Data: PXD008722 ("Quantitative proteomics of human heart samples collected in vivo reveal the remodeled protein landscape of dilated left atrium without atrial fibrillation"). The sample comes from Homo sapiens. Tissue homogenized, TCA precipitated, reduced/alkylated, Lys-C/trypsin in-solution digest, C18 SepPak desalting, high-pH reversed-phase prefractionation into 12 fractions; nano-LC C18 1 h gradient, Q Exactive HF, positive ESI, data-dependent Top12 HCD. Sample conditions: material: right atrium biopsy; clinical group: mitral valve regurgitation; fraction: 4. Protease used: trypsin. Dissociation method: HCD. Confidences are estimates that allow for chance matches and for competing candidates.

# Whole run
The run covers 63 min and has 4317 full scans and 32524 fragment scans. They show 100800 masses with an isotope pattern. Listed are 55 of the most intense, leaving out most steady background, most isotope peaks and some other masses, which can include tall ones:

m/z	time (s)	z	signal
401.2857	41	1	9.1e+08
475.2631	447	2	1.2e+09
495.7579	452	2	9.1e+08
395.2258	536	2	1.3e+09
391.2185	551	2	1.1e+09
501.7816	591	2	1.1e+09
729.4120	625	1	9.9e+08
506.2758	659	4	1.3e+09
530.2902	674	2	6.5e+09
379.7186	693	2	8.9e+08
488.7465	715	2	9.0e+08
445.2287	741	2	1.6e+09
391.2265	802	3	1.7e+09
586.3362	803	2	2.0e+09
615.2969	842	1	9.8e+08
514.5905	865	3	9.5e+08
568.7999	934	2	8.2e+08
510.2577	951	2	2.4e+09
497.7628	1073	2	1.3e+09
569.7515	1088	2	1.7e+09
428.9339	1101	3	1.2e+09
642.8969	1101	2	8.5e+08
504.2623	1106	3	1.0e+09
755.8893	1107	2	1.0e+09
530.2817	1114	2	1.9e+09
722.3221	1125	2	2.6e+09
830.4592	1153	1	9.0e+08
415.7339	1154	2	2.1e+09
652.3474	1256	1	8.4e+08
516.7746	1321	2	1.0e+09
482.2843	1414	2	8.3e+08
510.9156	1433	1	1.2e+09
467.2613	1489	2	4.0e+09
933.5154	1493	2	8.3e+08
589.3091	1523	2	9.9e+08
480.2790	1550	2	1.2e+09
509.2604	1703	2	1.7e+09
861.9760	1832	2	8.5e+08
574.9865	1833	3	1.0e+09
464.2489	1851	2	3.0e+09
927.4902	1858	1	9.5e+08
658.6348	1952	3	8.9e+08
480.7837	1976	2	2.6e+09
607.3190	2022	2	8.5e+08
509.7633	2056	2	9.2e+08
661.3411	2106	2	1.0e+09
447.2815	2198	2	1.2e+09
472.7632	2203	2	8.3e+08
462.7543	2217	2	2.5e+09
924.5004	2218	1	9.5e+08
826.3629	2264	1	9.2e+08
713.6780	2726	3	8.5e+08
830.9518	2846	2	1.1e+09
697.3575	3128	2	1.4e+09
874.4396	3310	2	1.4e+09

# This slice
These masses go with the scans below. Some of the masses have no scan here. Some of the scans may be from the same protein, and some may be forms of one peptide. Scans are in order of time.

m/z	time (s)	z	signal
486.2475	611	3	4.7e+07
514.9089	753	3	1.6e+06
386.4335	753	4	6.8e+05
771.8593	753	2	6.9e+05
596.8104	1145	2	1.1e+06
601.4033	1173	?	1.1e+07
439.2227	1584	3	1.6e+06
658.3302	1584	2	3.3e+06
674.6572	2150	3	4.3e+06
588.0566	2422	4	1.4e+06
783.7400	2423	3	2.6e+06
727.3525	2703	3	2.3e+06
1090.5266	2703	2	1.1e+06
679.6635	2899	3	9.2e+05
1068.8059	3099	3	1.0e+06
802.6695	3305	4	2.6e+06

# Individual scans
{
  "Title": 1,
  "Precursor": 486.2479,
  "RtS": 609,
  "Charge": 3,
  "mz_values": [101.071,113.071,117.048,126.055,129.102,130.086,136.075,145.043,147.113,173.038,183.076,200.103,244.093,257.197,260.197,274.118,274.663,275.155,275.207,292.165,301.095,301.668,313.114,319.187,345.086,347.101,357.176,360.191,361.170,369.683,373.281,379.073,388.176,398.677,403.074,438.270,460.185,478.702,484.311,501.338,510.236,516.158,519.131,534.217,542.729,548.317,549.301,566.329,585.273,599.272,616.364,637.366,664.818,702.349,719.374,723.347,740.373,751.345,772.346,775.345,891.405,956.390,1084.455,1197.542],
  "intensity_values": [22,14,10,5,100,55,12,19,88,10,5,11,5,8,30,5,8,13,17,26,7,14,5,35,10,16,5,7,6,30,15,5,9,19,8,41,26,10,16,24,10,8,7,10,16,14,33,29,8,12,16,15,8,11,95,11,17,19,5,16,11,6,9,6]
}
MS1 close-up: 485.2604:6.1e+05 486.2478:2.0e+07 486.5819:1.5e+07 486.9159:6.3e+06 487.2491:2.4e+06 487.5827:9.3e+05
Peak annotations: y(1) at 147.113; y(2) at 260.197; y(3) at 373.281; y(4) at 501.338; y(11)(2+) at 664.818; b(8) at 956.390; b(8)(2+) at 478.702; b(9) at 1084.455; b(9)(2+) at 542.729; b(10) at 1197.542; b(10)(2+) at 599.272; y(1)-H2O at 129.102; y(1)-NH3 at 130.086; y(4)-NH3 at 484.311; b(9)-NH3(2+) at 534.217; immonium Q at 101.071; immonium Y at 136.075
Putative peptide: KC[Carbamidomethyl]TQGAYM[Oxidation]QLLK
Estimated confidence: likely, 70%
Protein: Interferon-induced very large GTPase 1 (GVINP1, Q7Z2Y8), if the peptide is right

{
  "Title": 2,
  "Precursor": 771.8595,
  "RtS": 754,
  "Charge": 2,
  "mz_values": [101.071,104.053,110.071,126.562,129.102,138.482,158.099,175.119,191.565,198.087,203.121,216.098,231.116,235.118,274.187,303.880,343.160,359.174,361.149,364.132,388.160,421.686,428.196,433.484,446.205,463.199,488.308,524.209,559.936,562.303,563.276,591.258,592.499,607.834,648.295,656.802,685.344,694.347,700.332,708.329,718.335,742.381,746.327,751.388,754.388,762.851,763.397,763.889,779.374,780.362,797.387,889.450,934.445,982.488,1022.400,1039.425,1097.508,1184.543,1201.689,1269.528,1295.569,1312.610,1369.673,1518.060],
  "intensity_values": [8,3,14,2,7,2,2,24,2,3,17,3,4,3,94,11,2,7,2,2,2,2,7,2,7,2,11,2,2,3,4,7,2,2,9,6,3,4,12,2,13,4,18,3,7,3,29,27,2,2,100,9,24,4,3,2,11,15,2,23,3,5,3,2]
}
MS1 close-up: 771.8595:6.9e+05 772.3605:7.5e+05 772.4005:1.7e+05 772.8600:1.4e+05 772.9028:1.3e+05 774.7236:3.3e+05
Peak annotations: y(1) at 175.119; y(2) at 274.187; y(5) at 563.276; y(6) at 700.332; y(7) at 797.387; y(8) at 934.445; y(9) at 1097.508; y(10) at 1184.543; y(11) at 1312.610; y(11)(2+) at 656.802; b(2) at 231.116; b(3) at 359.174; b(4) at 446.205; b(6) at 746.327; b(11) at 1269.528; y(7)-H2O at 779.374; y(7)-NH3 at 780.362; y(11)-NH3 at 1295.569; y(11)-NH3(2+) at 648.295; b(4)-H2O at 428.196; b(5)-H2O at 591.258; a(2) at 203.121; a(6) at 718.335; precursor-H2O(2+) at 762.851; internal QS-H2O at 198.087; internal QS at 216.098; internal HP at 235.118; internal SYH at 388.160; internal PHSSD at 524.209; immonium Q at 101.071; immonium M at 104.053; immonium H at 110.071
Putative peptide: MVQSYHPHSSDVR
Estimated confidence: near certain, 99%
Protein: WD repeat-containing protein 47 (WDR47, O94967)

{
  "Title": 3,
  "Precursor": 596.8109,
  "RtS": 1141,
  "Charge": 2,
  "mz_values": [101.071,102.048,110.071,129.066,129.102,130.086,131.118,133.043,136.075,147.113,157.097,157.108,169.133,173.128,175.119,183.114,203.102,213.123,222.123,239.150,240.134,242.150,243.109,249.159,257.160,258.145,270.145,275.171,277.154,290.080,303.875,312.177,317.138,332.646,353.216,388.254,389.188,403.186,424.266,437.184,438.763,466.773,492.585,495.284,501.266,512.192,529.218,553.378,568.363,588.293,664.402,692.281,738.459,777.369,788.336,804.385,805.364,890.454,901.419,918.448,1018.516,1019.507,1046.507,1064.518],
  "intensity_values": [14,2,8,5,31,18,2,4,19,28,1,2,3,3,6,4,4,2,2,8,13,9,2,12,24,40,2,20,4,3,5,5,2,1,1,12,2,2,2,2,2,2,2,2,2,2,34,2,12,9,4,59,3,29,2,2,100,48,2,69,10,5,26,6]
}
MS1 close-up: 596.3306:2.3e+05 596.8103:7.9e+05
Peak annotations: y(1) at 147.113; y(2) at 275.171; y(3) at 388.254; y(5) at 664.402; b(2) at 317.138; b(4) at 529.218; b(5) at 692.281; b(6) at 805.364; b(6)(2+) at 403.186; b(7) at 918.448; b(8) at 1046.507; y(1)-H2O at 129.102; y(1)-NH3 at 130.086; y(2)-H2O at 257.160; y(2)-NH3 at 258.145; b(4)-NH3 at 512.192; b(6)-NH3 at 788.336; b(7)-NH3 at 901.419; a(6) at 777.369; a(7) at 890.454; a(8) at 1018.516; precursor-NH3(2+) at 588.293; internal IQ at 242.150; internal YI-CO at 249.159; internal YI at 277.154; immonium Q at 101.071; immonium C(cam) at 133.043; immonium Y at 136.075
Putative peptide: RC[Carbamidomethyl]PDYIIQK
Estimated confidence: near certain, 99%
Protein: Receptor-type tyrosine-protein phosphatase C (PTPRC, P08575)

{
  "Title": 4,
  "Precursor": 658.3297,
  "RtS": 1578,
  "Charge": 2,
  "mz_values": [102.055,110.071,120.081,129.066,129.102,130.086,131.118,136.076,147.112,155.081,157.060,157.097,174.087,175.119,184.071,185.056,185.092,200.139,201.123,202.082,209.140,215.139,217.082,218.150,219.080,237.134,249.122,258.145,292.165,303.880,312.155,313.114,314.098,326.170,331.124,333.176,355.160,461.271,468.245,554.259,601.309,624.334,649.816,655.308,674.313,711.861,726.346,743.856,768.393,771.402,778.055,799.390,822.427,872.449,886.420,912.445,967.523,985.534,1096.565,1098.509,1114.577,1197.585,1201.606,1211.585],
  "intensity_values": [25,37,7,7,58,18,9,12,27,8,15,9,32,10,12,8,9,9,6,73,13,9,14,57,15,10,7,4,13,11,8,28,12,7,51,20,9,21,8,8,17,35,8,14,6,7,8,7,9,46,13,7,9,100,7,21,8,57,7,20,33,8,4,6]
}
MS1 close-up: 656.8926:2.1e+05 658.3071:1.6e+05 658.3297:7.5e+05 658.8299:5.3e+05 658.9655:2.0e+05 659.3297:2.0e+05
Peak annotations: y(1) at 147.112; y(2) at 218.150; y(3) at 333.176; y(4) at 461.271; y(5) at 624.334; y(6) at 771.402; y(7) at 872.449; y(8) at 985.534; y(9) at 1114.577; y(10) at 1201.606; y(10)(2+) at 601.309; b(2) at 202.082; b(3) at 331.124; b(9) at 1098.509; y(1)-H2O at 129.102; y(1)-NH3 at 130.086; y(2)-H2O at 200.139; y(2)-NH3 at 201.123; y(8)-H2O at 967.523; y(9)-H2O at 1096.565; b(2)-H2O at 184.071; b(2)-NH3 at 185.056; b(3)-H2O at 313.114; b(3)-NH3 at 314.098; b(6)-H2O at 674.313; a(2) at 174.087; precursor-NH3(2+) at 649.816; internal LT at 215.139; internal SE at 217.082; internal TF at 249.122; internal YK at 292.165; internal FYKD at 554.259; immonium E at 102.055; immonium F at 120.081; immonium Y at 136.076
Putative peptide: NSELTFYKDAK
Estimated confidence: near certain, 99%
Protein: Isoform 2 of Spectrin beta chain, erythrocytic (SPTB, P11277-2)

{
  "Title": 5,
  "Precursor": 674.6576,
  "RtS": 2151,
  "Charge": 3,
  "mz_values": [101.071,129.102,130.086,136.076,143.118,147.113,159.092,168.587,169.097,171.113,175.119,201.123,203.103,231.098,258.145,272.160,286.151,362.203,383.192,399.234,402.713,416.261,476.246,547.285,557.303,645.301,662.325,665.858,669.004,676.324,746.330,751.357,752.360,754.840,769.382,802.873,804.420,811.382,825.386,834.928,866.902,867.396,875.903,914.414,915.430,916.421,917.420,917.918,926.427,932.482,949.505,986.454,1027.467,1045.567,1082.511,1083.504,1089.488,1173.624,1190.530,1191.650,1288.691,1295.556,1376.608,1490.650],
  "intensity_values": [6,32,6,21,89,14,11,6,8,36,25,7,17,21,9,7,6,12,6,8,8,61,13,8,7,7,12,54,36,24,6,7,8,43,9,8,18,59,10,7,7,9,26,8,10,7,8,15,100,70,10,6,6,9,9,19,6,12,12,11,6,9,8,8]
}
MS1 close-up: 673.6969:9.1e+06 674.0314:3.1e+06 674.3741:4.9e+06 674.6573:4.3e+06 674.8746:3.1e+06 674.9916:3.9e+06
Peak annotations: none
Putative peptide: not identified

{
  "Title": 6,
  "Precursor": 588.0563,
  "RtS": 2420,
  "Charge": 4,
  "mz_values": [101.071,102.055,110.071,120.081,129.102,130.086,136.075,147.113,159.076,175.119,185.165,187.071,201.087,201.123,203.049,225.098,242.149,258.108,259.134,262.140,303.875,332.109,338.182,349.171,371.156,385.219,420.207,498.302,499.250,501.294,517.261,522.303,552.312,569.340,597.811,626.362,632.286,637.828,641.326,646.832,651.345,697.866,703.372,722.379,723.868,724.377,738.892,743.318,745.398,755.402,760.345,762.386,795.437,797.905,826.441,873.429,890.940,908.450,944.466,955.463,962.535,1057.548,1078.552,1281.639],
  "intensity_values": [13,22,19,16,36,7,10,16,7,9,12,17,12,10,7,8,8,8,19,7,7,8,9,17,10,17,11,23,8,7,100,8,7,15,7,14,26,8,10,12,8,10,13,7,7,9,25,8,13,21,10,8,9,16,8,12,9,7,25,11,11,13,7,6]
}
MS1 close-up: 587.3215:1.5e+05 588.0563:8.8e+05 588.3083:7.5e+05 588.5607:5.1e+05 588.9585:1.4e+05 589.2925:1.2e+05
Peak annotations: y(1) at 147.113; y(2) at 262.140; y(3) at 349.171; y(4) at 420.207; y(5) at 517.261; y(5)(2+) at 259.134; y(6) at 632.286; y(7) at 760.345; y(8) at 873.429; y(9) at 944.466; y(10) at 1057.548; y(11)(2+) at 597.811; y(12) at 1281.639; y(12)(2+) at 641.326; y(13)(2+) at 697.866; y(14)(2+) at 762.386; y(15)(2+) at 797.905; y(17)(2+) at 890.940; b(3) at 385.219; b(4) at 498.302; b(5) at 569.340; b(6) at 626.362; b(7) at 755.402; b(8) at 826.441; b(12)(2+) at 646.832; b(13)(2+) at 703.372; b(14)(2+) at 738.892; b(15)(2+) at 795.437; y(1)-H2O at 129.102; y(1)-NH3 at 130.086; y(5)-H2O at 499.250; y(7)-NH3 at 743.318; b(2)-H2O(2+) at 120.081; b(5)-NH3 at 552.312; b(12)-H2O(2+) at 637.828; internal AS at 159.076; internal GE at 187.071; internal EA at 201.087; internal IS at 201.123; internal SH at 225.098; internal QL at 242.149; internal AGE at 258.108; internal ISH at 338.182; internal DPAS at 371.156; immonium Q at 101.071; immonium E at 102.055; immonium H at 110.071
Putative peptide: KQQLAGEAEISHLALQDPASDK
Estimated confidence: near certain, 99%
Protein: Transforming acidic coiled-coil-containing protein 2 (TACC2, O95359)

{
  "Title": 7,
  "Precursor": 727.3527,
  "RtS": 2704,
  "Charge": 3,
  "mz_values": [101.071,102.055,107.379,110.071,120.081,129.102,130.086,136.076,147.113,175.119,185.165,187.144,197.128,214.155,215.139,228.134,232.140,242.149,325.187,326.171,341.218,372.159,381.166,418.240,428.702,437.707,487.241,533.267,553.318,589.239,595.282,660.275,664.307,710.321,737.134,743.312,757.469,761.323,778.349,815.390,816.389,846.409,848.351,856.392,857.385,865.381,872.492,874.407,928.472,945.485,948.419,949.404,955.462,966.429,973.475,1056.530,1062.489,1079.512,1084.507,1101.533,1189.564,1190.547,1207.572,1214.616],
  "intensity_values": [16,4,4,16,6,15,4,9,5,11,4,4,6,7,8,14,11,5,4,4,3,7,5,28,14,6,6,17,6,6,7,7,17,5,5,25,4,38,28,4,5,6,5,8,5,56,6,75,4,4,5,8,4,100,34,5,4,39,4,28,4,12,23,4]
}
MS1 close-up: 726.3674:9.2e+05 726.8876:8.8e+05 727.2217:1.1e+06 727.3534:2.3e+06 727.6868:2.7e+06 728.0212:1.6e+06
Peak annotations: y(1) at 175.119; y(2) at 232.140; y(4) at 418.240; y(5) at 533.267; y(6) at 664.307; y(7) at 778.349; y(8) at 865.381; y(9) at 966.429; y(10) at 1079.512; y(11) at 1207.572; b(5) at 589.239; b(6) at 660.275; b(7) at 761.323; b(7)(2+) at 381.166; b(8) at 874.407; b(8)(2+) at 437.707; b(9) at 973.475; b(9)(2+) at 487.241; b(10) at 1101.533; b(11) at 1214.616; y(8)-NH3 at 848.351; y(9)-H2O at 948.419; y(9)-NH3 at 949.404; y(10)-NH3 at 1062.489; y(11)-H2O at 1189.564; y(11)-NH3 at 1190.547; y(11)-H2O(2+) at 595.282; b(7)-H2O at 743.312; b(7)-H2O(2+) at 372.159; b(8)-H2O at 856.392; b(8)-NH3 at 857.385; b(8)-H2O(2+) at 428.702; b(9)-H2O at 955.462; b(10)-NH3 at 1084.507; b(15)-H2O(2+) at 815.390; a(8) at 846.409; a(9) at 945.485; internal TL-CO at 187.144; internal TL-H2O at 197.128; internal QI-CO at 214.155; internal TL at 215.139; internal VQ at 228.134; internal QI at 242.149; internal LVQ at 341.218; immonium Q at 101.071
Putative peptide: KAC[Carbamidomethyl]NDATLVQITSNMDSVGR
Estimated confidence: near certain, 99%
Protein: Guanine nucleotide-binding protein subunit beta-4 (GNB4, Q9HAV0)

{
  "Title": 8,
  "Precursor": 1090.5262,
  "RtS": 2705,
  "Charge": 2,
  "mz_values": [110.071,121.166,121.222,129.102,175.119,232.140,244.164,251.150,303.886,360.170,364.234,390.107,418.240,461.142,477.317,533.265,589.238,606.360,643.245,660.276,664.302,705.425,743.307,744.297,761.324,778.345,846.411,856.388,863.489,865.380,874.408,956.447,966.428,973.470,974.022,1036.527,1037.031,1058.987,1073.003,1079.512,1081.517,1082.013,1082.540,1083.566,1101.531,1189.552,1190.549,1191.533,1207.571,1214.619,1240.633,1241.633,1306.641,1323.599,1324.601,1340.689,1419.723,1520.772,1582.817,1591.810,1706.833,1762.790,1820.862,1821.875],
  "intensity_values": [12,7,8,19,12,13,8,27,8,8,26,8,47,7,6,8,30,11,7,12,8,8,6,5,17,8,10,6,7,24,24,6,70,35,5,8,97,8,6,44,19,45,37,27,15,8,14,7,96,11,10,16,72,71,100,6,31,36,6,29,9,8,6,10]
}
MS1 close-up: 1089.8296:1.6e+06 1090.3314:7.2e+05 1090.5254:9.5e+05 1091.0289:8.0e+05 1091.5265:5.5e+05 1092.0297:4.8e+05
Same neutral mass as scan 7, in a different charge state and at about the same time. Shared peaks include scan 7's y(4), y(5), y(6), y(7), y(8), y(9), y(10) and y(11).
Peak annotations: y(1) at 175.119; y(2) at 232.140; y(4) at 418.240; y(5) at 533.265; y(6) at 664.302; y(7) at 778.345; y(8) at 865.380; y(9) at 966.428; y(10) at 1079.512; y(11) at 1207.571; y(12) at 1306.641; y(13) at 1419.723; y(14) at 1520.772; y(15) at 1591.810; y(16) at 1706.833; y(17) at 1820.862; b(3) at 360.170; b(5) at 589.238; b(6) at 660.276; b(7) at 761.324; b(8) at 874.408; b(9) at 973.470; b(10) at 1101.531; b(11) at 1214.619; y(11)-H2O at 1189.552; y(11)-NH3 at 1190.549; b(6)-NH3 at 643.245; b(7)-H2O at 743.307; b(7)-NH3 at 744.297; b(8)-H2O at 856.388; b(9)-NH3 at 956.447; a(8) at 846.411; precursor-H2O(2+) at 1081.517; precursor-NH3(2+) at 1082.013; internal C[Carbamidomethyl]ND at 390.107; internal AC[Carbamidomethyl]ND at 461.142; y(17) iso1 at 1821.875
Putative peptide: KAC[Carbamidomethyl]NDATLVQITSNMDSVGR
Estimated confidence: near certain, 99%
Protein: Guanine nucleotide-binding protein subunit beta-4 (GNB4, Q9HAV0)

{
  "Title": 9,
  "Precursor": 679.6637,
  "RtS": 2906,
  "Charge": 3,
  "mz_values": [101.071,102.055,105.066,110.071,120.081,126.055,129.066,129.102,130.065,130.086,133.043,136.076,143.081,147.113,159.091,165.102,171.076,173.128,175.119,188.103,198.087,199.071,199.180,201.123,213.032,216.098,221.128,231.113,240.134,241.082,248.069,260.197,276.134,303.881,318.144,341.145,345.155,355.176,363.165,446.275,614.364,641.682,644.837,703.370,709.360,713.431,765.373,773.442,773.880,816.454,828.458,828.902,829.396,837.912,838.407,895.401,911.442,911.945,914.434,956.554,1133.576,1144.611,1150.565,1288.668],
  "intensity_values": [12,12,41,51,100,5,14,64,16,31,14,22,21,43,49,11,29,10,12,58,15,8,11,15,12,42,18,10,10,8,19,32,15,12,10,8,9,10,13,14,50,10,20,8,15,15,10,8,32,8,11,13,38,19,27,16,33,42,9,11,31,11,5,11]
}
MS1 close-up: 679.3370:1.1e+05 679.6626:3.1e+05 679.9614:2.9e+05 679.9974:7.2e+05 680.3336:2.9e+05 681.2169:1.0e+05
Peak annotations: y(1) at 147.113; y(2) at 260.197; y(3) at 446.275; y(5) at 614.364; y(6) at 713.431; y(7) at 828.458; y(8) at 956.554; y(10) at 1144.611; y(12) at 1288.668; y(12)(2+) at 644.837; y(13)(2+) at 709.360; y(14)(2+) at 773.880; y(15)(2+) at 837.912; y(16)(2+) at 911.442; b(2) at 216.098; b(3) at 363.165; y(1)-H2O at 129.102; y(1)-NH3 at 130.086; y(14)-NH3(2+) at 765.373; y(15)-H2O(2+) at 828.902; y(15)-NH3(2+) at 829.396; b(2)-H2O at 198.087; b(2)-NH3 at 199.071; b(3)-H2O at 345.155; a(2) at 188.103; internal FQ at 276.134; internal PAW at 355.176; immonium Q at 101.071; immonium E at 102.055; immonium F at 120.081; immonium W at 159.091; y(15)(2+) iso1 at 838.407; y(16)(2+) iso1 at 911.945
Putative peptide: NTFQEEGSGMKDVPAWLK
Estimated confidence: near certain, 99%
Protein: Protein Smaug homolog 1 (SAMD4A, Q9UPU9)

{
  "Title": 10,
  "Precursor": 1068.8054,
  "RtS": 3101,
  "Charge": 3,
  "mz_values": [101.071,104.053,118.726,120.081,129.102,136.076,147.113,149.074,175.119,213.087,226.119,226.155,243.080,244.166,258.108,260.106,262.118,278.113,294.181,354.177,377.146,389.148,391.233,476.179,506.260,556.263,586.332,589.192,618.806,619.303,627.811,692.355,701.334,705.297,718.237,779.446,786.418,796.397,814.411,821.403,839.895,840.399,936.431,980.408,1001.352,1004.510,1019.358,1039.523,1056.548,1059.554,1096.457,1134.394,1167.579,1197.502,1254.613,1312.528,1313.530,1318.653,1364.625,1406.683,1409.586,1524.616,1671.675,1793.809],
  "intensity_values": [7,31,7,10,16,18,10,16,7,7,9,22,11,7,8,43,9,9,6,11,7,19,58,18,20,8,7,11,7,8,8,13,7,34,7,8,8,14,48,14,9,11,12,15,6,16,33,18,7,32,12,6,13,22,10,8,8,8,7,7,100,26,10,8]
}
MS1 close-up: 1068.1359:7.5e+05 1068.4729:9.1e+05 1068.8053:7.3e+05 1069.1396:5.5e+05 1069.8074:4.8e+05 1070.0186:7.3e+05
Peak annotations: y(1) at 147.113; y(2) at 294.181; y(3) at 391.233; y(4) at 506.260; y(6) at 692.355; y(7) at 821.403; y(8) at 936.431; y(9) at 1096.457; y(10) at 1197.502; y(11) at 1312.528; y(12) at 1409.586; y(12)(2+) at 705.297; y(13) at 1524.616; y(14) at 1671.675; b(2) at 260.106; b(3) at 389.148; b(4) at 476.179; b(6) at 701.334; b(7) at 814.411; b(9) at 1039.523; b(10) at 1167.579; b(11) at 1254.613; b(11)(2+) at 627.811; b(14)(2+) at 839.895; b(15) at 1793.809; y(1)-H2O at 129.102; b(2)-NH3 at 243.080; b(7)-H2O at 796.397; b(11)-H2O(2+) at 618.806; b(11)-NH3(2+) at 619.303; a(7) at 786.418; internal DP at 213.087; internal PQ at 226.119; internal PK at 226.155; internal QE at 258.108; internal NF at 262.118; internal YN at 278.113; internal PQQ at 354.177; internal NFD at 377.146; internal PDTC[Carbamidomethyl]D at 589.192; internal PDTC[Carbamidomethyl]DE at 718.237; immonium Q at 101.071; immonium M at 104.053; immonium F at 120.081; immonium Y at 136.076; b(14)(2+) iso1 at 840.399; y(11) iso1 at 1313.530
Putative peptide: MQESPKLPQQSYNFDPDTC[Carbamidomethyl]DESVDPFK via the M+2 peak
Estimated confidence: near certain, 99%
Protein: Transforming acidic coiled-coil-containing protein 2 (TACC2, O95359)

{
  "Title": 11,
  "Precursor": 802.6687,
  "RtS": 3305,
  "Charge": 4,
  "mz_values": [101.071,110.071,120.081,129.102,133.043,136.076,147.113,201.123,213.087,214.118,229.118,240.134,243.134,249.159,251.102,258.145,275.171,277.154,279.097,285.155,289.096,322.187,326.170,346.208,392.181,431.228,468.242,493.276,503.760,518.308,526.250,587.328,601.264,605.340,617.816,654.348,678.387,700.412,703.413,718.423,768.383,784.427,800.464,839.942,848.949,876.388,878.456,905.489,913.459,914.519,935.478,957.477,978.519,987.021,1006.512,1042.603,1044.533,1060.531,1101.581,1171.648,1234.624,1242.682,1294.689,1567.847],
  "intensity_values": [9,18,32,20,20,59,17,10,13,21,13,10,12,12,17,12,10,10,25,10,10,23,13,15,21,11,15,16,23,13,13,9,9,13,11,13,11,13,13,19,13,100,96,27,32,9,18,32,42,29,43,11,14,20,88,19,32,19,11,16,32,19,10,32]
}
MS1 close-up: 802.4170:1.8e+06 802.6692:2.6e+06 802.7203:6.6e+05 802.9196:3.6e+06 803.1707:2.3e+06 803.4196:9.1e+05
Peak annotations: y(1) at 147.113; y(2) at 275.171; y(3) at 346.208; y(4) at 493.276; y(6) at 703.413; y(7) at 800.464; y(9) at 1042.603; y(10) at 1171.648; y(11) at 1242.682; y(12)(2+) at 678.387; y(14) at 1567.847; y(14)(2+) at 784.427; y(15)(2+) at 848.949; y(16)(2+) at 905.489; y(17)(2+) at 987.021; y(18)(2+) at 1044.533; b(3) at 322.187; b(5) at 518.308; b(6) at 605.340; b(7) at 718.423; b(8) at 878.456; b(9) at 935.478; b(9)(2+) at 468.242; b(10) at 1006.512; b(10)(2+) at 503.760; b(12) at 1234.624; b(12)(2+) at 617.816; y(1)-H2O at 129.102; y(2)-NH3 at 258.145; y(15)-H2O(2+) at 839.942; b(6)-H2O at 587.328; b(7)-H2O at 700.412; b(11)-H2O at 1101.581; a(10) at 978.519; internal SL at 201.123; internal PD at 213.087; internal LD at 229.118; internal LE at 243.134; internal YL-CO at 249.159; internal DY-CO at 251.102; internal YL at 277.154; internal DY at 279.097; internal C[Carbamidomethyl]GA at 289.096; internal PDL at 326.170; internal LDY at 392.181; internal PDLAE at 526.250; internal PDLAEK at 654.348; immonium Q at 101.071; immonium H at 110.071; immonium F at 120.081; immonium C(cam) at 133.043; immonium Y at 136.076
Putative peptide: LAHPVSLC[Carbamidomethyl]GALDYLEPDLAEKNPPLFAQK via the M+1 peak
Estimated confidence: near certain, 99%
Protein: Transforming acidic coiled-coil-containing protein 2 (TACC2, O95359)

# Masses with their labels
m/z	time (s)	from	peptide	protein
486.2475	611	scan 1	KC[Carbamidomethyl]TQGAYM[Oxidation]QLLK (uncertain)	GVINP1, if the peptide is right
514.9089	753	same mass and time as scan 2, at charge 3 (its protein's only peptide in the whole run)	MVQSYHPHSSDVR	WDR47 (rests on one peptide)
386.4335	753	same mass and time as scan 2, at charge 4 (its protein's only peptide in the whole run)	MVQSYHPHSSDVR	WDR47 (rests on one peptide)
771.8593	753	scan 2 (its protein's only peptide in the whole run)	MVQSYHPHSSDVR	WDR47 (rests on one peptide)
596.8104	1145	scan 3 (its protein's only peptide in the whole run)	RC[Carbamidomethyl]PDYIIQK	PTPRC (rests on one peptide)
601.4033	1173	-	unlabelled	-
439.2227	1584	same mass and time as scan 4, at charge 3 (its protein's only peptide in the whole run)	NSELTFYKDAK	SPTB (rests on one peptide)
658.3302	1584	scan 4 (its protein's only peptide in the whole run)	NSELTFYKDAK	SPTB (rests on one peptide)
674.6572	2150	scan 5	unlabelled	-
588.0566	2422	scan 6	KQQLAGEAEISHLALQDPASDK	TACC2
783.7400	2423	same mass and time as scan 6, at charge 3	KQQLAGEAEISHLALQDPASDK	TACC2
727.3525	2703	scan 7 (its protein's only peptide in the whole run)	KAC[Carbamidomethyl]NDATLVQITSNMDSVGR	GNB4 (rests on one peptide)
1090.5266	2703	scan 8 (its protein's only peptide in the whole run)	KAC[Carbamidomethyl]NDATLVQITSNMDSVGR	GNB4 (rests on one peptide)
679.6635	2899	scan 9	NTFQEEGSGMKDVPAWLK	SAMD4A
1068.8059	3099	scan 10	MQESPKLPQQSYNFDPDTC[Carbamidomethyl]DESVDPFK via the M+2 peak	TACC2
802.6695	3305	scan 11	LAHPVSLC[Carbamidomethyl]GALDYLEPDLAEKNPPLFAQK via the M+1 peak	TACC2

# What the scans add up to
- Scans 6, 10 and 11: 3 peptides of Transforming acidic coiled-coil-containing protein 2 (TACC2, O95359). These scans cover residues 1475-1496, 2356-2382 and 2649-2677 of its 2948 residues.